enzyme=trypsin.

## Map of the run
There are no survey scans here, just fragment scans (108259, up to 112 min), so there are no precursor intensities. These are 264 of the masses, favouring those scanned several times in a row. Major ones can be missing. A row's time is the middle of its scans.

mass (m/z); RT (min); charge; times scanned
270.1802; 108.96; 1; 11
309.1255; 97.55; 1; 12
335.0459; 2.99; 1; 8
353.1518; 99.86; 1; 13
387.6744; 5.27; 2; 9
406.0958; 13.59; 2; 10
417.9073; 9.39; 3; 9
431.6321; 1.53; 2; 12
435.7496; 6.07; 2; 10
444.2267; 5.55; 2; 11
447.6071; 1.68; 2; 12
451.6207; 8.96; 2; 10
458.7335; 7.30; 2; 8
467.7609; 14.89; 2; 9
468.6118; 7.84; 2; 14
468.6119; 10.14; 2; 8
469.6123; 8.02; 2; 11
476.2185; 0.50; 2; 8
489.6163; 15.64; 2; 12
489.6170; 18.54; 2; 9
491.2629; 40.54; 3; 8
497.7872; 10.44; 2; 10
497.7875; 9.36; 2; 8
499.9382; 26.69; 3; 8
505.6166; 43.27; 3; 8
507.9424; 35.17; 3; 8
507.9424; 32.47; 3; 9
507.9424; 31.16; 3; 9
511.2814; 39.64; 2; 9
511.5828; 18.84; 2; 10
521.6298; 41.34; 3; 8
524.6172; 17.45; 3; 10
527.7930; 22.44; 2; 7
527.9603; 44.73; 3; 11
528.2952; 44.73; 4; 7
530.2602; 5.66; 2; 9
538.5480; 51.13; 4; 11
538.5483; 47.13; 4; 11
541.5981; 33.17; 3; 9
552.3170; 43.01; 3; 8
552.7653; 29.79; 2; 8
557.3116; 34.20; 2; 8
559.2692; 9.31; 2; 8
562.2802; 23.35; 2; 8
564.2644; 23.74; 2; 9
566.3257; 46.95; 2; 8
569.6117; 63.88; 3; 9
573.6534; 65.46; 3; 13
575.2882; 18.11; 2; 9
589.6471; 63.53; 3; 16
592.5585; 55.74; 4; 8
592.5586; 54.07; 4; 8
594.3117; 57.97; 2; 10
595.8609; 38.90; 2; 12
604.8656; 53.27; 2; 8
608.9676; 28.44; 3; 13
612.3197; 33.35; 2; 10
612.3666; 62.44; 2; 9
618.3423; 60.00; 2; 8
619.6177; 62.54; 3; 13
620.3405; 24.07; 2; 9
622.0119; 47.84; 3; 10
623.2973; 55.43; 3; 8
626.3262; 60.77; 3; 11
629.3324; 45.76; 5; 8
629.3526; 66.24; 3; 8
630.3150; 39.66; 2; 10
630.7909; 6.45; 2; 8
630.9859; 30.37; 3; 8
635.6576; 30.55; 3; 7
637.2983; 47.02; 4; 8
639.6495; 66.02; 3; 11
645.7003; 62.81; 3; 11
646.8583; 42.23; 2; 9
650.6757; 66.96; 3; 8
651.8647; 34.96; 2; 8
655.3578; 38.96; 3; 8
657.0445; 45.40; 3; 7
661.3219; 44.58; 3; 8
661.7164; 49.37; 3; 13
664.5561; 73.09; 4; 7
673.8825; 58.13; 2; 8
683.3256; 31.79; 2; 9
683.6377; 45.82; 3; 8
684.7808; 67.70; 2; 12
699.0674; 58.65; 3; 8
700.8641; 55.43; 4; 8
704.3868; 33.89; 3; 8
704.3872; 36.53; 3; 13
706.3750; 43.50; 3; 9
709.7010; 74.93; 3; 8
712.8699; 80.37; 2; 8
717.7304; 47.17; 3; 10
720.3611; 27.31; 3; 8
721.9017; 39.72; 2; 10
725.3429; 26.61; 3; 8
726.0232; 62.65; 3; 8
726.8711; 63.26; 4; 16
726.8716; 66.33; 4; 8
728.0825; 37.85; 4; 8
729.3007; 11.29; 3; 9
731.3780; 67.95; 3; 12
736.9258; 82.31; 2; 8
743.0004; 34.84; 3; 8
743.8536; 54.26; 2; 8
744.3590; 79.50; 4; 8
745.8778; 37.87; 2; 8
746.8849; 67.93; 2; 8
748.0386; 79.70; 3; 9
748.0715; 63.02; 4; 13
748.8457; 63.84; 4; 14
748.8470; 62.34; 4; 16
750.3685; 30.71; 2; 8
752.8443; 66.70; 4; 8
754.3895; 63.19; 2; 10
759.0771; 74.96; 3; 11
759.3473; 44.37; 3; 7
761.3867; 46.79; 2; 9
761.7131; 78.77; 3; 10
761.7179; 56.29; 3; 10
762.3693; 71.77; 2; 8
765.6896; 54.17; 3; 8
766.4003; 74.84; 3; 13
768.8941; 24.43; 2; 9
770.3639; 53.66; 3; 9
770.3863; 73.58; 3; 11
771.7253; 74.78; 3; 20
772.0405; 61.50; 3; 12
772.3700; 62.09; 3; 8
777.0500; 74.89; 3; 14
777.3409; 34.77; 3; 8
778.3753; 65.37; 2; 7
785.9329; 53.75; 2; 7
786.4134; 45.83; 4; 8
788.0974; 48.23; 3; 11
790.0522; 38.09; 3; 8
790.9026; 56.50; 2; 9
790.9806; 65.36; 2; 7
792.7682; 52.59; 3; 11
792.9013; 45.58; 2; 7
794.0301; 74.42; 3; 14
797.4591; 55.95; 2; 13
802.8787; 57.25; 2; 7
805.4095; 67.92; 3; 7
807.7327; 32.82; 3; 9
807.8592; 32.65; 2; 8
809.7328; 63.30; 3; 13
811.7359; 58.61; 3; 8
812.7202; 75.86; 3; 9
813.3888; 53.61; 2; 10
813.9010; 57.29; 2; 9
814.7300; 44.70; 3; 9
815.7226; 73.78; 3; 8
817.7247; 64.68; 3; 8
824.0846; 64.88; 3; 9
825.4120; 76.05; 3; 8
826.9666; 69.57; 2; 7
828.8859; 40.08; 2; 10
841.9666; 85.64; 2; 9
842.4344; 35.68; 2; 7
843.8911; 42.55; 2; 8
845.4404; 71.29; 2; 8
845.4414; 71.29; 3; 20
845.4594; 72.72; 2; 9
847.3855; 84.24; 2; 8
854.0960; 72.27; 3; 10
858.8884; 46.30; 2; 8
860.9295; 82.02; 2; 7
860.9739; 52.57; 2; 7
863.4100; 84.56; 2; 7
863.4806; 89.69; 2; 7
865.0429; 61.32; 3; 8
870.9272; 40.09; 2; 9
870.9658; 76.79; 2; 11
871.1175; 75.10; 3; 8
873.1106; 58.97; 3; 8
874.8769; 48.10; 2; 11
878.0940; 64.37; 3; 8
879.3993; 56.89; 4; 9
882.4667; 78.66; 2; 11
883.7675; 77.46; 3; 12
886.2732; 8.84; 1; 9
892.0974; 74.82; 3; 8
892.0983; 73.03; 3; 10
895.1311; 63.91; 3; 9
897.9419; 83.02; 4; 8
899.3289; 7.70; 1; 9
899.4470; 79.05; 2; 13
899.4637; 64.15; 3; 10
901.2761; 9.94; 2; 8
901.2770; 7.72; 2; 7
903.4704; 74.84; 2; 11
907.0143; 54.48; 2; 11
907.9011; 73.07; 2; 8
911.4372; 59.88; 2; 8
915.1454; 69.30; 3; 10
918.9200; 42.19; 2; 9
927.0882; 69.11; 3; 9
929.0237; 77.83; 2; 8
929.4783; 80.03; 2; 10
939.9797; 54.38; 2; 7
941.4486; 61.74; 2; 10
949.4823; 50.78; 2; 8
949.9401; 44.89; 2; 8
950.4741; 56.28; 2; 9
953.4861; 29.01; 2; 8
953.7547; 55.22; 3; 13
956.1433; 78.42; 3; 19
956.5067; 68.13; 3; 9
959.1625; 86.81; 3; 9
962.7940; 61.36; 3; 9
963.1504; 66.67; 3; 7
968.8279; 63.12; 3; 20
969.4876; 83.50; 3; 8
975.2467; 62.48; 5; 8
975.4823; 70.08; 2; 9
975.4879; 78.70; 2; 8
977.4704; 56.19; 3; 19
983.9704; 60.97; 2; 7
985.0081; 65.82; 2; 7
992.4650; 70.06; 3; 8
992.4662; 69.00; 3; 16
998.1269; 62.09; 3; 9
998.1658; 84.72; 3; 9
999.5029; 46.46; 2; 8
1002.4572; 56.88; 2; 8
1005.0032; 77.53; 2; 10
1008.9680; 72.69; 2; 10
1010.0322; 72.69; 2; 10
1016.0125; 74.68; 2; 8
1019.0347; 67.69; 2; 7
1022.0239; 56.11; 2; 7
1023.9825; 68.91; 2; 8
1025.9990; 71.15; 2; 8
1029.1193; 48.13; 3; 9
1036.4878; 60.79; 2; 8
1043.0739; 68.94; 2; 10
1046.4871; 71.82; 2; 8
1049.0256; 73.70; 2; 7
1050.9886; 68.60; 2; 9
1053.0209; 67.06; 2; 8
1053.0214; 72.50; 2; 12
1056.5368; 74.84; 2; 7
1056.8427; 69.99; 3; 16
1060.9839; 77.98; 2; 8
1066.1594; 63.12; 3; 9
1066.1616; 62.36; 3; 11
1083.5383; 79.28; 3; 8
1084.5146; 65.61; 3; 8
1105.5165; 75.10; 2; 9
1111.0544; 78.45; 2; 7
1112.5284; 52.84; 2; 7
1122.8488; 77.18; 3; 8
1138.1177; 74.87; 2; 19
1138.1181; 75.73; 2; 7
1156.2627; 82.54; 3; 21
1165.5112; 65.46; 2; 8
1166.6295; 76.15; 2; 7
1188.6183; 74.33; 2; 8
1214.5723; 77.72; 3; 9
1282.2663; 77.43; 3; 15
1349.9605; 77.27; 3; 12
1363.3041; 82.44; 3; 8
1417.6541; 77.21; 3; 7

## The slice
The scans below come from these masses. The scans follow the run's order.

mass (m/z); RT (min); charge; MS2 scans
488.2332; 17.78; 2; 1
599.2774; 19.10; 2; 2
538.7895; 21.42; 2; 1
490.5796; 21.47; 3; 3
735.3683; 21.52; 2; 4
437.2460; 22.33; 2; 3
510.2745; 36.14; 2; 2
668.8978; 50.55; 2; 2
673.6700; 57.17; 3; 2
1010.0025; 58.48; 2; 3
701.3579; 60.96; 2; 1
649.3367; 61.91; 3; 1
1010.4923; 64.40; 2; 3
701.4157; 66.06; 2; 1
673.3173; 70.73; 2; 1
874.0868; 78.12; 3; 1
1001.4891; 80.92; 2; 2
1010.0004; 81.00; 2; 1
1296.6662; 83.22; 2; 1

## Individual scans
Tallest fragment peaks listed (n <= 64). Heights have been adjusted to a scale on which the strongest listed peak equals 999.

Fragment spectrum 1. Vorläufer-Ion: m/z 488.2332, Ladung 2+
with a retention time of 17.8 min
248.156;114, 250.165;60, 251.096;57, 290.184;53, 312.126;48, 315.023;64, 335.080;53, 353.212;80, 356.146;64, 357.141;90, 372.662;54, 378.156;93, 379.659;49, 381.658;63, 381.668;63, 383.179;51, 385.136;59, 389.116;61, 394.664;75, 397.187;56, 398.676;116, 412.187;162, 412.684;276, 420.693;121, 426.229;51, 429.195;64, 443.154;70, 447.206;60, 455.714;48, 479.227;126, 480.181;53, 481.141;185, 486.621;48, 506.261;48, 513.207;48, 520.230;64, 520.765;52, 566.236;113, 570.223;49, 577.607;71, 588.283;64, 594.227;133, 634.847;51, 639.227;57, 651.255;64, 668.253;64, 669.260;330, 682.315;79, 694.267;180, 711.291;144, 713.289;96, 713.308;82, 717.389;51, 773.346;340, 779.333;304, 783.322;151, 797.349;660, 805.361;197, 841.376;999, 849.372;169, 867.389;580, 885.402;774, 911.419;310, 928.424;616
Matches: unidentified

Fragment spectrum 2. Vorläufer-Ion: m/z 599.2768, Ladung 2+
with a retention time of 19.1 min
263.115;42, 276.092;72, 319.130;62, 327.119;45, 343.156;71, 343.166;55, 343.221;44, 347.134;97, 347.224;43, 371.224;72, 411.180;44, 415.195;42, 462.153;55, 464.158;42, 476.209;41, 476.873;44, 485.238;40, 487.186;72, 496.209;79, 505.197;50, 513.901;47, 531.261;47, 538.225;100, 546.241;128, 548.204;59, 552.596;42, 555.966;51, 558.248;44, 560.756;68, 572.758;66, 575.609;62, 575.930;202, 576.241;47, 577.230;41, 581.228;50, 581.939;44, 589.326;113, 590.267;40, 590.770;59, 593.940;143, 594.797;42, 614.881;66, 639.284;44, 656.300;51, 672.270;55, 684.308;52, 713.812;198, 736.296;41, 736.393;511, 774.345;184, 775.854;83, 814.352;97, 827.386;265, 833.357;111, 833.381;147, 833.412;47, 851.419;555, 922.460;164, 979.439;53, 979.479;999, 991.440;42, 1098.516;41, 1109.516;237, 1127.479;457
Matches:
1) SMGADFNQTVK [99%]
Marked peaks:
347.224: y(3)
589.326: y(5)
736.393: y(6)
851.419: y(7)
922.460: y(8)
979.479: y(9)
347.134: b(4)
833.412: y(7)-H2O
590.267: prec-H2O 2+
590.770: prec-NH3 2+
505.197: DFNQ internal

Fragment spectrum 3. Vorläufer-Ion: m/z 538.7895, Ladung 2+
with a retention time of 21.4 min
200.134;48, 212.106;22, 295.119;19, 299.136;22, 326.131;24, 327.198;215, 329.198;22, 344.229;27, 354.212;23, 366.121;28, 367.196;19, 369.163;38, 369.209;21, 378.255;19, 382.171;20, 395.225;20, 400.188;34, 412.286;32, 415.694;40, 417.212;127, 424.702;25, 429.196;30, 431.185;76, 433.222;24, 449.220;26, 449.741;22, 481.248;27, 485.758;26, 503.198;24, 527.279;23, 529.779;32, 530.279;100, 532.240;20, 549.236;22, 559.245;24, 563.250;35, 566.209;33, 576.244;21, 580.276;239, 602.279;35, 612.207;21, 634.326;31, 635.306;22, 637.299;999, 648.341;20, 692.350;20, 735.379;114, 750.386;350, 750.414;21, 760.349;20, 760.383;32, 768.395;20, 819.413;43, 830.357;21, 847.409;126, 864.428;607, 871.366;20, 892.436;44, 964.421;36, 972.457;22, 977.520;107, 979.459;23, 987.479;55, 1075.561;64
Matches:
1) VLNIGYQNR [99%]
Marked peaks:
417.212: y(3)
580.276: y(4)
637.299: y(5)
750.386: y(6)
864.428: y(7)
977.520: y(8)
327.198: b(3)
400.188: y(3)-NH3
563.250: y(4)-NH3
847.409: y(7)-NH3
529.779: prec-H2O 2+
530.279: prec-NH3 2+

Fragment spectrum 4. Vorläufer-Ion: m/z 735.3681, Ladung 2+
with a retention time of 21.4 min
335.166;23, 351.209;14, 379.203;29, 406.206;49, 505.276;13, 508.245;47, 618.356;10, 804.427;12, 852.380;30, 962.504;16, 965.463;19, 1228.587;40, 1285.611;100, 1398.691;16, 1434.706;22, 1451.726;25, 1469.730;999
Matches:
1) ALGHEGTGEIVAMGK [99%]
Marked peaks:
335.166: y(3)
406.206: y(4)
505.276: y(5)
618.356: y(6)
804.427: y(8)
962.504: y(10)
1228.587: y(12)
1285.611: y(13)
1398.691: y(14)
379.203: b(4)
508.245: b(5)
852.380: b(9)
965.463: b(10)
351.209: a(4)
1469.730: prec

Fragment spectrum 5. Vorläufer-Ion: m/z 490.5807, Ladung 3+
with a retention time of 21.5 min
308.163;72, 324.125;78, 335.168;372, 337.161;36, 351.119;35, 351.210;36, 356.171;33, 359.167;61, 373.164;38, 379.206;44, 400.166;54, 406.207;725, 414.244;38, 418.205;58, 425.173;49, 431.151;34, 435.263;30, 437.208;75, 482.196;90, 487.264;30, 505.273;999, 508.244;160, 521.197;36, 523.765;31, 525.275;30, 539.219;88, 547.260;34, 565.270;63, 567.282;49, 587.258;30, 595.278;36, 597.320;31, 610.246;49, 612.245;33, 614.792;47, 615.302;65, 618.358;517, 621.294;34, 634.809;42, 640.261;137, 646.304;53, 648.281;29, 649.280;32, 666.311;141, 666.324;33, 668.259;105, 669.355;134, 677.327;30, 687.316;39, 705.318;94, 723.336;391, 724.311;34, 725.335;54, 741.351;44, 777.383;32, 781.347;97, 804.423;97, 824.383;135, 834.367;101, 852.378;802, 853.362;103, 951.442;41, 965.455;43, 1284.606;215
Same neutral mass as scan 4, in a different charge state and at about the same time. The peaks in common include scan 4's b(5), b(9), b(10), y(3), y(4), y(5), y(6) and y(8).
Matches:
1) ALGHEGTGEIVAMGK [99%]
Marked peaks:
335.168: y(3)
406.207: y(4)
505.273: y(5)
618.358: y(6)
804.423: y(8)
614.792: y(12) 2+
379.206: b(4)
508.244: b(5)
565.270: b(6)
666.324: b(7)
723.336: b(8)
852.378: b(9)
965.455: b(10)
634.809: y(13)-NH3 2+
547.260: b(6)-H2O
705.318: b(8)-H2O
834.367: b(9)-H2O
523.765: b(11)-H2O 2+
351.210: a(4)
824.383: a(9)
324.125: GHE internal
425.173: HEGT internal
437.208: LGHE internal

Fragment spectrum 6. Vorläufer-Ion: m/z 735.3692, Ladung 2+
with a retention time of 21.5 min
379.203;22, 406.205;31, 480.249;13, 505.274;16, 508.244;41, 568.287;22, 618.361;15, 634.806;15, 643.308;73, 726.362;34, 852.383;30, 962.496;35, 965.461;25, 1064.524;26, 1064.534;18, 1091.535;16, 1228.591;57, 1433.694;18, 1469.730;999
The same precursor as scan 4 and at about the same time. Recurring here: scan 4's b(5), b(9), b(10), y(4), y(5), y(6), y(10) and y(12).
Matches:
1) ALGHEGTGEIVAMGK [99%]
Marked peaks:
406.205: y(4)
505.274: y(5)
618.361: y(6)
962.496: y(10)
1091.535: y(11)
1228.591: y(12)
643.308: y(13) 2+
379.203: b(4)
508.244: b(5)
852.383: b(9)
965.461: b(10)
1064.534: b(11)
568.287: b(12) 2+
634.806: y(13)-NH3 2+
480.249: a(5)
726.362: prec-H2O 2+
1469.730: prec

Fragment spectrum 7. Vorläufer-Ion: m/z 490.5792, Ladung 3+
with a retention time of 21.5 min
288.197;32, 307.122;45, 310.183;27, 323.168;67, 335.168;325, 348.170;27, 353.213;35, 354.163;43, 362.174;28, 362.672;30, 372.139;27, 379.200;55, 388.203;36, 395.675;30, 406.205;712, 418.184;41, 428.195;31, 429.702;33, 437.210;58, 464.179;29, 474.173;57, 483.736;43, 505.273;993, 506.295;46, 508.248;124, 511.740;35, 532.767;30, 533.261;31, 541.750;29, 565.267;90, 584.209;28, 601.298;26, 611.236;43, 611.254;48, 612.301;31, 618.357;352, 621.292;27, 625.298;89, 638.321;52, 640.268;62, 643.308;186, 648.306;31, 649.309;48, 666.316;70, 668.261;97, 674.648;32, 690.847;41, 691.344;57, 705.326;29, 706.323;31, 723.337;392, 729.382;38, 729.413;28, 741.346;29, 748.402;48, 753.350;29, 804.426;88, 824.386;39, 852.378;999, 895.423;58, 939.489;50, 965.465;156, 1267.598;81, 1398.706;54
Same precursor as scan 5 and at about the same time. The peaks in common include scan 5's b(8), b(9), b(10), y(3), y(4), y(5), y(6) and y(8).
Matches:
1) ALGHEGTGEIVAMGK [99%]
Marked peaks:
335.168: y(3)
406.205: y(4)
505.273: y(5)
618.357: y(6)
804.426: y(8)
643.308: y(13) 2+
1398.706: y(14)
379.200: b(4)
508.248: b(5)
565.267: b(6)
666.316: b(7)
723.337: b(8)
362.174: b(8) 2+
852.378: b(9)
965.465: b(10)
532.767: b(11) 2+
729.382: y(7)-H2O
1267.598: y(13)-H2O
690.847: y(14)-H2O 2+
691.344: y(14)-NH3 2+
648.306: b(7)-H2O
705.326: b(8)-H2O
638.321: a(7)
824.386: a(9)
437.210: LGHE internal

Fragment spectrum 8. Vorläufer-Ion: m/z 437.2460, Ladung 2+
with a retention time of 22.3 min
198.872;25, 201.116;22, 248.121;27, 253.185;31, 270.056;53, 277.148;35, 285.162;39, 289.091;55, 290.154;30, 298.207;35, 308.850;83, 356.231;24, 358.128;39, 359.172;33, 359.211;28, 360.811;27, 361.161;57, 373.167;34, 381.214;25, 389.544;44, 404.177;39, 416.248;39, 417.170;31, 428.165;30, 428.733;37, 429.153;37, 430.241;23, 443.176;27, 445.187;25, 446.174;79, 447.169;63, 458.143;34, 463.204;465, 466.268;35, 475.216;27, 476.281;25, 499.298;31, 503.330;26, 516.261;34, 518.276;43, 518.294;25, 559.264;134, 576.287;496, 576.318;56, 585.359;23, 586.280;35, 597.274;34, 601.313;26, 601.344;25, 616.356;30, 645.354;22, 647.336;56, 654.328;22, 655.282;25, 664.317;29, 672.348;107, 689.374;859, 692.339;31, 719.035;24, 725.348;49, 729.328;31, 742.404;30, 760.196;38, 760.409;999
Matches:
1) IALLC(cam)QR [75%]
Marked peaks:
463.204: y(3)
576.287: y(4)
689.374: y(5)
760.409: y(6)
298.207: b(3)
446.174: y(3)-NH3
559.264: y(4)-NH3
672.348: y(5)-NH3
428.733: prec-NH3 2+

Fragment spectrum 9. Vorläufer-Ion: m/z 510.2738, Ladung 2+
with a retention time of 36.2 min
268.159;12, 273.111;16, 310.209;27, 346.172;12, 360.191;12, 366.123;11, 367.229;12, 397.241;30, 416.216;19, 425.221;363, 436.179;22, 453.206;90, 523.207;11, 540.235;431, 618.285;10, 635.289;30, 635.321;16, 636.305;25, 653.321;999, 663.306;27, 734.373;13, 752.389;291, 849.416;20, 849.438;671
Matches:
1) GIPVISYDR [99%]
Marked peaks:
453.206: y(3)
540.235: y(4)
653.321: y(5)
752.389: y(6)
849.438: y(7)
425.221: y(7) 2+
268.159: b(3)
367.229: b(4)
436.179: y(3)-NH3
523.207: y(4)-NH3
635.321: y(5)-H2O
734.373: y(6)-H2O
416.216: y(7)-H2O 2+
310.209: IPV internal
366.123: SYD internal
397.241: PVIS internal

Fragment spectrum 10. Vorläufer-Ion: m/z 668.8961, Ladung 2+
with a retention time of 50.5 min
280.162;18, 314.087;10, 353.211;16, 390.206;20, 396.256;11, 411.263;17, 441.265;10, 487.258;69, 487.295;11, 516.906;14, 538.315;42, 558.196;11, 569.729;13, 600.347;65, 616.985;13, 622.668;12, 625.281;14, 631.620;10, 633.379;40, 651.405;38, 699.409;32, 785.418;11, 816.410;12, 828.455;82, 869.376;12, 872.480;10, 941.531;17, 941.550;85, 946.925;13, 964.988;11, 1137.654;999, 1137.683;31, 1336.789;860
Matches:
1) AKPVLEVLPGWK [99%]
Marked peaks:
390.206: y(3)
487.258: y(4)
600.347: y(5)
699.409: y(6)
828.455: y(7)
941.550: y(8)
1137.654: y(10)
633.379: y(11) 2+
396.256: b(4)
280.162: b(3)-NH3
1336.789: prec
441.265: VLEV internal
538.315: PVLEV internal
651.405: PVLEVL internal

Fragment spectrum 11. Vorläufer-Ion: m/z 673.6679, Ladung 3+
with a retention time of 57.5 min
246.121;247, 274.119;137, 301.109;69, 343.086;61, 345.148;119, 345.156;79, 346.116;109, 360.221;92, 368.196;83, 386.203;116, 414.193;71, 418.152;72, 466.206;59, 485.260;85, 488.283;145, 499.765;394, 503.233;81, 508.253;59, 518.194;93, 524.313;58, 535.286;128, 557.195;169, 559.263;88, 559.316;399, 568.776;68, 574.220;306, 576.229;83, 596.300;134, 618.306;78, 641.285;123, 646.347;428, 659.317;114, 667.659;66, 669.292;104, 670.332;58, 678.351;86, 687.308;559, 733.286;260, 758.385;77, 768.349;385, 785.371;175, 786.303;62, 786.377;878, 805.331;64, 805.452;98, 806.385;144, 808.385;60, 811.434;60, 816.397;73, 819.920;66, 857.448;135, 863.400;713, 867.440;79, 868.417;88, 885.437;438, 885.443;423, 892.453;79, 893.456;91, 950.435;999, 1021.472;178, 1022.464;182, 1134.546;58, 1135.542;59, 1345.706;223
Matches:
1) C(cam)IANDIVVIASGC(cam)SAQAAAK [99%]
Marked peaks:
360.221: y(4)
488.283: y(5)
559.316: y(6)
646.347: y(7)
806.385: y(8)
863.400: y(9)
950.435: y(10)
1021.472: y(11)
1134.546: y(12)
274.119: b(2)
345.156: b(3)
574.220: b(5)
687.308: b(6)
786.377: b(7)
885.443: b(8)
559.263: y(12)-NH3 2+
557.195: b(5)-NH3
669.292: b(6)-H2O
867.440: b(8)-H2O
868.417: b(8)-NH3
246.121: a(2)
659.317: a(6)
758.385: a(7)
857.448: a(8)
667.659: prec-H2O 3+
414.193: IAND internal
1135.542: y(12) isotope

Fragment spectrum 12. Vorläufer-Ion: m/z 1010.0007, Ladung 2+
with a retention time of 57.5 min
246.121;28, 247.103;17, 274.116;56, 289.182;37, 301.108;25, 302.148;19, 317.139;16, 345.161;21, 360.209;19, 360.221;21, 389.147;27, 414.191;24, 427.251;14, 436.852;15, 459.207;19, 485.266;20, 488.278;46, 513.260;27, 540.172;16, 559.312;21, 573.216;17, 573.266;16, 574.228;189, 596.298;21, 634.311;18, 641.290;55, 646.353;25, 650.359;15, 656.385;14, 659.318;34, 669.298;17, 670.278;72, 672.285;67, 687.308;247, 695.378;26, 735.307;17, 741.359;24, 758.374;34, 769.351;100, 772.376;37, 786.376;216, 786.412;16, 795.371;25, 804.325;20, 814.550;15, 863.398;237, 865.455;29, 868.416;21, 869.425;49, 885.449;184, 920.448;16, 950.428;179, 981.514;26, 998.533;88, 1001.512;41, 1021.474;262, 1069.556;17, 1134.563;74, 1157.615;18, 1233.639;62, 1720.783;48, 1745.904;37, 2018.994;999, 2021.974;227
Same neutral mass as scan 11, in a different charge state and at about the same time. Shared peaks include that scan's y(4), y(5), y(6), y(7), y(9), y(10), y(11) and y(12).
Matches:
1) C(cam)IANDIVVIASGC(cam)SAQAAAK [99%]
Marked peaks:
289.182: y(3)
360.221: y(4)
488.278: y(5)
559.312: y(6)
646.353: y(7)
863.398: y(9)
950.428: y(10)
1021.474: y(11)
1134.563: y(12)
1233.639: y(13)
1745.904: y(18)
345.161: b(3)
459.207: b(4)
574.228: b(5)
687.308: b(6)
786.376: b(7)
885.449: b(8)
998.533: b(9)
1069.556: b(10)
669.298: b(6)-H2O
670.278: b(6)-NH3
769.351: b(7)-NH3
868.416: b(8)-NH3
981.514: b(9)-NH3
659.318: a(6)
2018.994: prec
427.251: DIVV internal

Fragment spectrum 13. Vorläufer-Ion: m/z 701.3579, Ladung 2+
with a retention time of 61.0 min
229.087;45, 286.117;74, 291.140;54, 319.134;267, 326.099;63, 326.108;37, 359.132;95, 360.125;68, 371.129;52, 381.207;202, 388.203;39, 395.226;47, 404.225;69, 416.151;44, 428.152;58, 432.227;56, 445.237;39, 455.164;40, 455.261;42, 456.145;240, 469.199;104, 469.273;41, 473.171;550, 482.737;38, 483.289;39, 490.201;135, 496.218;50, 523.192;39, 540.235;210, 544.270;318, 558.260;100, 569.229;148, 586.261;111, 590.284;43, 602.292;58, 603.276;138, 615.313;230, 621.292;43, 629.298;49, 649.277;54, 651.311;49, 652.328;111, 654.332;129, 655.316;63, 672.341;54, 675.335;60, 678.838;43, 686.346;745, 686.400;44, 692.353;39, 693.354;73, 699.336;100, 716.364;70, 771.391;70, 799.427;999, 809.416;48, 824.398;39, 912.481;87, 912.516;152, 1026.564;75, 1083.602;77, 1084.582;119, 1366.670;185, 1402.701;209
Matches:
1) GNFGNILAAYYAK [99%]
Marked peaks:
381.207: y(3)
544.270: y(4)
615.313: y(5)
686.346: y(6)
799.427: y(7)
912.516: y(8)
1026.564: y(9)
1083.602: y(10)
319.134: b(3)
490.201: b(5)
603.276: b(6)
716.364: b(7)
359.132: b(4)-NH3
473.171: b(5)-NH3
586.261: b(6)-NH3
699.336: b(7)-NH3
291.140: a(3)
692.353: prec-H2O 2+

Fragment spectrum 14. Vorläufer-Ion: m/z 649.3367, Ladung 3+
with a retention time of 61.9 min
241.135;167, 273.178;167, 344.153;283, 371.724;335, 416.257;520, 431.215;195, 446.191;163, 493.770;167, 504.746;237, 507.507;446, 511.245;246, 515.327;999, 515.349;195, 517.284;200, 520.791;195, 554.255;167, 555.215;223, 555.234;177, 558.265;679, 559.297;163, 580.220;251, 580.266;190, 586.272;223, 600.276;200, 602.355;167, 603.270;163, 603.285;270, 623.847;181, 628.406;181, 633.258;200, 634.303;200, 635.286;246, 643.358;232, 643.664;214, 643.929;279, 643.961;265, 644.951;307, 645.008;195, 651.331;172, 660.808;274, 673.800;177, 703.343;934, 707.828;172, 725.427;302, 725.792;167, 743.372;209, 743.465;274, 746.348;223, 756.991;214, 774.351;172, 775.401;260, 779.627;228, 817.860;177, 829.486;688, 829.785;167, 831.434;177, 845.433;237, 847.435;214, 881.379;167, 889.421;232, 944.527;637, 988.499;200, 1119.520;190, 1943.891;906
Matches:
1) KQPYGEWLDSNLVQLR [99%]
Marked peaks:
416.257: y(3)
515.327: y(4)
628.406: y(5)
829.486: y(7)
944.527: y(8)
845.433: y(14) 2+
517.284: b(4)
703.343: b(6)
889.421: b(7)
725.427: y(6)-NH3
520.791: y(9)-NH3 2+
707.828: b(12)-NH3 2+
643.664: prec-NH3 3+
746.348: PYGEWL internal

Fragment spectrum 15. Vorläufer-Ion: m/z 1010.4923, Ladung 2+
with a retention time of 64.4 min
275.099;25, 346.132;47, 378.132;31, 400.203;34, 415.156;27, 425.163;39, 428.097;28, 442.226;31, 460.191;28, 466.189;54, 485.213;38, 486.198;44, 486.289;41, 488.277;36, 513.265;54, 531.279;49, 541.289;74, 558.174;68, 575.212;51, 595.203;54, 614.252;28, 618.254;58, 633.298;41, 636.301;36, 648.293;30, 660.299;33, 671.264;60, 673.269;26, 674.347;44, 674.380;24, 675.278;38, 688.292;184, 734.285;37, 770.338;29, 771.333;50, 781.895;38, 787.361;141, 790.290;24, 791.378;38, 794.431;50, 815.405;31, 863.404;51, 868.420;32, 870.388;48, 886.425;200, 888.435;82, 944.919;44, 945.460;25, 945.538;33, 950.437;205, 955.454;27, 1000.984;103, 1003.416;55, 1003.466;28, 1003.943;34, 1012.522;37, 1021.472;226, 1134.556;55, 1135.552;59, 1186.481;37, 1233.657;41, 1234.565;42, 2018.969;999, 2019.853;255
Against scan 12, this peptide measures about 0.98 Da heavier. Shared peaks include scan 12's y(5), y(9), y(10), y(11) and y(12). Shifted by that mass: that scan's b(4) to 460.191, b(5) to 575.212, b(6) to 688.292, b(7) to 787.361, b(8) to 886.425.
Matches:
1) C(cam)IAN(deam)DIVVIASGC(cam)SAQAAAK [85%]
Marked peaks:
488.277: y(5)
863.404: y(9)
950.437: y(10)
1021.472: y(11)
1134.556: y(12)
460.191: b(4)
575.212: b(5)
688.292: b(6)
787.361: b(7)
886.425: b(8)
1003.466: y(11)-H2O
671.264: b(6)-NH3
770.338: b(7)-NH3
868.420: b(8)-H2O
660.299: a(6)
1135.552: y(12) isotope

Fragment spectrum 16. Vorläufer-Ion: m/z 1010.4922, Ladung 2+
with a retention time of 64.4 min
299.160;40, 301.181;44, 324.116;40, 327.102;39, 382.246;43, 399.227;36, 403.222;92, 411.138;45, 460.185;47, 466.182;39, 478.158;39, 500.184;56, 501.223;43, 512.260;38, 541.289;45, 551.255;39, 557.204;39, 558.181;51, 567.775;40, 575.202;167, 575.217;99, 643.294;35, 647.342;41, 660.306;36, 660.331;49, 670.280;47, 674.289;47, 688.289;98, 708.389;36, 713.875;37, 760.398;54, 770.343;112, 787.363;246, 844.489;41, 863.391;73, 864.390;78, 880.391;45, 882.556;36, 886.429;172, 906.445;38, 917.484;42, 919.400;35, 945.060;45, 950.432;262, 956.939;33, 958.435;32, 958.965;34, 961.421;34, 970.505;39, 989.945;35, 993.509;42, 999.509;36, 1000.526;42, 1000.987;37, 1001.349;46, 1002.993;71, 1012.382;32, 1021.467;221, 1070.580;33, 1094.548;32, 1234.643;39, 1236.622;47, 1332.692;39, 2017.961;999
Same precursor as scan 15 and at about the same time. Recurring here: scan 15's b(4), b(5), b(6), b(7), b(8), y(9), y(10) and y(11).
Matches:
1) C(cam)IAN(deam)DIVVIASGC(cam)SAQAAAK [85%]
Marked peaks:
863.391: y(9)
950.432: y(10)
1021.467: y(11)
567.775: y(12) 2+
1332.692: y(14)
460.185: b(4)
575.217: b(5)
688.289: b(6)
787.363: b(7)
886.429: b(8)
999.509: b(9)
557.204: b(5)-H2O
558.181: b(5)-NH3
670.280: b(6)-H2O
770.343: b(7)-NH3
864.390: y(9) isotope

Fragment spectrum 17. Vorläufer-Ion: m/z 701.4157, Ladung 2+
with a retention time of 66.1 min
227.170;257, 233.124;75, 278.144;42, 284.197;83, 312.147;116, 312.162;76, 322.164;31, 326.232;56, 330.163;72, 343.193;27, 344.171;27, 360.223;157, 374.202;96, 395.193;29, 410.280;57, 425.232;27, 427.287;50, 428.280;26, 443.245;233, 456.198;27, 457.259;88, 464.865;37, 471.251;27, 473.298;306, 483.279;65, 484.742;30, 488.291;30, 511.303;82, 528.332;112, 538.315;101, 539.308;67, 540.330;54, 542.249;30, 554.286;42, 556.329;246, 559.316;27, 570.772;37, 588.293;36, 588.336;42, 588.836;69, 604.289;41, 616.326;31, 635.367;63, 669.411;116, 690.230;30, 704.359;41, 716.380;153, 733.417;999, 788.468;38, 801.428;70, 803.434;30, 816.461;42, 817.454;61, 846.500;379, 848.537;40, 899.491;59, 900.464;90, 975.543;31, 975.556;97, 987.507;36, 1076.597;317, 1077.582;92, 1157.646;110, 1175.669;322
Matches:
1) IIVTELPYLVNK [99%]
Marked peaks:
360.223: y(3)
473.298: y(4)
733.417: y(6)
846.500: y(7)
975.556: y(8)
1076.597: y(9)
1175.669: y(10)
588.336: y(10) 2+
227.170: b(2)
427.287: b(4)
556.329: b(5)
669.411: b(6)
343.193: y(3)-NH3
716.380: y(6)-NH3
1157.646: y(10)-H2O
538.315: b(5)-H2O
528.332: a(5)
330.163: VTE internal
443.245: IVTE internal

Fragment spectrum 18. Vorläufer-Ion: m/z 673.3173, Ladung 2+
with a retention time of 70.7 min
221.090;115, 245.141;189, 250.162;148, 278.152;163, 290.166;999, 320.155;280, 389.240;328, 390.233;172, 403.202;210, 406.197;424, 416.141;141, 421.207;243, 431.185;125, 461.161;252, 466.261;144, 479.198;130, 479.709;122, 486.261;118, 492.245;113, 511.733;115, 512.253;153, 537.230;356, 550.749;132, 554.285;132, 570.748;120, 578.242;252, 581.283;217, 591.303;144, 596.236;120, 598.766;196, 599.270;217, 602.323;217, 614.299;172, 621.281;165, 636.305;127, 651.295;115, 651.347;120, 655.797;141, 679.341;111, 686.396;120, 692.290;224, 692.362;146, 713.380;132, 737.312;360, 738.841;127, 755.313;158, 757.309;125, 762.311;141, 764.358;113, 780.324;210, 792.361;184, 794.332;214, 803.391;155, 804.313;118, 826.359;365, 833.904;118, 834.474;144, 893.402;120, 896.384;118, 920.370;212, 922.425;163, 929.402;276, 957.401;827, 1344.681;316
Matches:
1) YLEMAEGYVTGI [99%]
Marked peaks:
290.166: y(3)
389.240: y(4)
406.197: b(3)
537.230: b(4)
737.312: b(6)
794.332: b(7)
957.401: b(8)
591.303: y(6)-H2O
922.425: y(9)-H2O
929.402: a(8)
320.155: GYV internal
421.207: GYVT internal

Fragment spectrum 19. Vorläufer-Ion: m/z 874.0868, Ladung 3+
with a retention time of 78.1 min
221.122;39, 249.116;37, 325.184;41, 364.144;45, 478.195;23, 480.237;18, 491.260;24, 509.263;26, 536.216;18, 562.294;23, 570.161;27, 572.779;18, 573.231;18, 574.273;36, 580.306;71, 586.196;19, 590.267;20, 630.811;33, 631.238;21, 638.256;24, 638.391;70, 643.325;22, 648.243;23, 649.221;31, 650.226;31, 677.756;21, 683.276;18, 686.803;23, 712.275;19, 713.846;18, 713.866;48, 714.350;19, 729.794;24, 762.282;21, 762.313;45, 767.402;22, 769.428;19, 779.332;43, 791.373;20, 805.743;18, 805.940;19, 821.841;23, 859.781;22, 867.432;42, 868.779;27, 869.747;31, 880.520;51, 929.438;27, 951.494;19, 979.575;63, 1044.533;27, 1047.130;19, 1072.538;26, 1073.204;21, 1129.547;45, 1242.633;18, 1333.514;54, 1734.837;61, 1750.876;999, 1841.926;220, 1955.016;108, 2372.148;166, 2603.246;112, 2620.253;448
Matches:
1) TFDNGMIC(cam)ASEQSVTVLESIYKK [90%]
Marked peaks:
638.391: y(5)
880.520: y(7)
979.575: y(8)
805.940: y(14) 2+
1841.926: y(16)
1955.016: y(17)
2372.148: y(21)
364.144: b(3)
478.195: b(4)
779.332: b(7)
648.243: b(6)-H2O
649.221: b(6)-NH3
762.313: b(7)-NH3
2620.253: prec

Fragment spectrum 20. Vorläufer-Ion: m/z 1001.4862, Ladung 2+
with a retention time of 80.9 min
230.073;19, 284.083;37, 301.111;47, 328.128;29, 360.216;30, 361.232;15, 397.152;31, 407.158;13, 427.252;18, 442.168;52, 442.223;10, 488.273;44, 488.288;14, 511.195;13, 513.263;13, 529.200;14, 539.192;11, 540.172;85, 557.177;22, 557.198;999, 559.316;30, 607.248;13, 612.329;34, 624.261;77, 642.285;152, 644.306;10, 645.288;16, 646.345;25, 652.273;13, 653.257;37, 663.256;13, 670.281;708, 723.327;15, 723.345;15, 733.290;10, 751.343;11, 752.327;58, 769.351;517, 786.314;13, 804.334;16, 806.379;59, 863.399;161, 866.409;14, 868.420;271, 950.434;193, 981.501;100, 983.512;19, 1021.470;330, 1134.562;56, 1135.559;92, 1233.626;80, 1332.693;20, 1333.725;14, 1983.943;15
Against scan 11, this peptide measures about 17.02 Da lighter. Recurring here: scan 11's y(5), y(6), y(7), y(8), y(9), y(10), y(11) and y(12). Moved by the same mass: scan 11's b(3) to 328.128, b(5) to 557.198, b(6) to 670.281, b(7) to 769.351, b(8) to 868.420.
Matches:
1) C(pyrocam)IANDIVVIASGC(cam)SAQAAAK [70%]
Marked peaks:
360.216: y(4)
488.288: y(5)
559.316: y(6)
646.345: y(7)
806.379: y(8)
863.399: y(9)
950.434: y(10)
1021.470: y(11)
1134.562: y(12)
1233.626: y(13)
1332.693: y(14)
328.128: b(3)
442.168: b(4)
557.198: b(5)
670.281: b(6)
769.351: b(7)
868.420: b(8)
981.501: b(9)
539.192: b(5)-H2O
540.172: b(5)-NH3
652.273: b(6)-H2O
653.257: b(6)-NH3
751.343: b(7)-H2O
752.327: b(7)-NH3
642.285: a(6)
301.111: AND internal
427.252: DIVV internal

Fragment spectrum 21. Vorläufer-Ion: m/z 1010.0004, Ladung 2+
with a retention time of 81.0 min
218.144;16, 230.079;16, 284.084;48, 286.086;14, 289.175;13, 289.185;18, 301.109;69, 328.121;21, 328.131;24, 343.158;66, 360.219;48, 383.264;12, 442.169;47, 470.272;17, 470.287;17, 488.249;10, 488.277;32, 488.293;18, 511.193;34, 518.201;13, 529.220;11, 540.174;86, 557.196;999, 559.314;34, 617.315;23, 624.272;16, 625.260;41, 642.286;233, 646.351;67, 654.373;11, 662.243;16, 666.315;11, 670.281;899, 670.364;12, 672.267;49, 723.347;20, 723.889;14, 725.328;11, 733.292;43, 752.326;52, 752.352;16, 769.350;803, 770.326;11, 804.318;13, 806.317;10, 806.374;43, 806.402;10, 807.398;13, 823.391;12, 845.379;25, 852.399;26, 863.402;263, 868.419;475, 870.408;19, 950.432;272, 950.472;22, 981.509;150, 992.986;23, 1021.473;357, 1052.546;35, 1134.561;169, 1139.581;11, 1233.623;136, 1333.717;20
Same precursor as scan 12, but 23 min later. The peaks in common include scan 12's y(5), y(6), y(7), y(9), y(10), y(11), y(12) and y(13).
Matches:
1) C(cam)IANDIVVIASGC(cam)SAQAAAK [99%]
Marked peaks:
289.185: y(3)
360.219: y(4)
488.277: y(5)
559.314: y(6)
646.351: y(7)
806.374: y(8)
863.402: y(9)
950.432: y(10)
1021.473: y(11)
1134.561: y(12)
1233.623: y(13)
617.315: y(13) 2+
845.379: y(9)-H2O
442.169: b(4)-NH3
557.196: b(5)-NH3
670.281: b(6)-NH3
769.350: b(7)-NH3
868.419: b(8)-NH3
981.509: b(9)-NH3
1052.546: b(10)-NH3
1139.581: b(11)-NH3
343.158: NDI internal
383.264: VVIA internal

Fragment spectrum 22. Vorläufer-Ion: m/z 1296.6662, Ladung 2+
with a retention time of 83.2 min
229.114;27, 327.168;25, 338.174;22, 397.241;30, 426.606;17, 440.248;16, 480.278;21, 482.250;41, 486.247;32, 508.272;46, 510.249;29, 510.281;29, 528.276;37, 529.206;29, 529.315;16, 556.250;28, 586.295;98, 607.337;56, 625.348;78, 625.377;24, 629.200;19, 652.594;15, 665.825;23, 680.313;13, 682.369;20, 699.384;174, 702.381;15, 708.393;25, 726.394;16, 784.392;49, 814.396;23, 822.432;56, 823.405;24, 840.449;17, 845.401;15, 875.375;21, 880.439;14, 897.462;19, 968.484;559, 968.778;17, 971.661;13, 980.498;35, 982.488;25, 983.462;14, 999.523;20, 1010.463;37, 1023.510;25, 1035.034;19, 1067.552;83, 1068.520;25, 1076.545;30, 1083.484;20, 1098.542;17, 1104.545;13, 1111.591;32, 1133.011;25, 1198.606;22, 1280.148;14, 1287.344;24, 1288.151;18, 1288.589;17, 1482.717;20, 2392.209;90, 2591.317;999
Matches:
1) SLPVEVTNGTLEGDIVPGDITFYR [99%]
Marked peaks:
338.174: y(2)
586.295: y(4)
699.384: y(5)
814.396: y(6)
968.484: y(8)
1067.552: y(9)
1098.542: y(20) 2+
2392.209: y(22)
397.241: b(4)
625.348: b(6)
726.394: b(7)
840.449: b(8)
897.462: b(9)
1111.591: b(11)
682.369: y(5)-NH3
508.272: b(5)-H2O
607.337: b(6)-H2O
708.393: b(7)-H2O
822.432: b(8)-H2O
823.405: b(8)-NH3
880.439: b(9)-NH3
980.498: b(10)-H2O
1288.151: prec-NH3 2+

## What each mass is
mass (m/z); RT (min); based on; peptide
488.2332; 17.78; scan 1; no label
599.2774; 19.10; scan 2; SMGADFNQTVK
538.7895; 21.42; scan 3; VLNIGYQNR
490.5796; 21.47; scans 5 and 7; ALGHEGTGEIVAMGK
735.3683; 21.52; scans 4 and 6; ALGHEGTGEIVAMGK
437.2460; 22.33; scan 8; IALLC(cam)QR (uncertain)
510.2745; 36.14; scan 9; GIPVISYDR
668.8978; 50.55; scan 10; AKPVLEVLPGWK
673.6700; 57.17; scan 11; C(cam)IANDIVVIASGC(cam)SAQAAAK
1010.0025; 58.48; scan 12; C(cam)IANDIVVIASGC(cam)SAQAAAK
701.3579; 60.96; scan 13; GNFGNILAAYYAK
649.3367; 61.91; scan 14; KQPYGEWLDSNLVQLR
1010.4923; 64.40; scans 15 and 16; C(cam)IAN(deam)DIVVIASGC(cam)SAQAAAK
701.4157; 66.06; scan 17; IIVTELPYLVNK
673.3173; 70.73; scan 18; YLEMAEGYVTGI
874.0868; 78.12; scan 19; TFDNGMIC(cam)ASEQSVTVLESIYKK
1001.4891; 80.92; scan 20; C(pyrocam)IANDIVVIASGC(cam)SAQAAAK (uncertain)
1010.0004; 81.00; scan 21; C(cam)IANDIVVIASGC(cam)SAQAAAK
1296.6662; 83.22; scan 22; SLPVEVTNGTLEGDIVPGDITFYR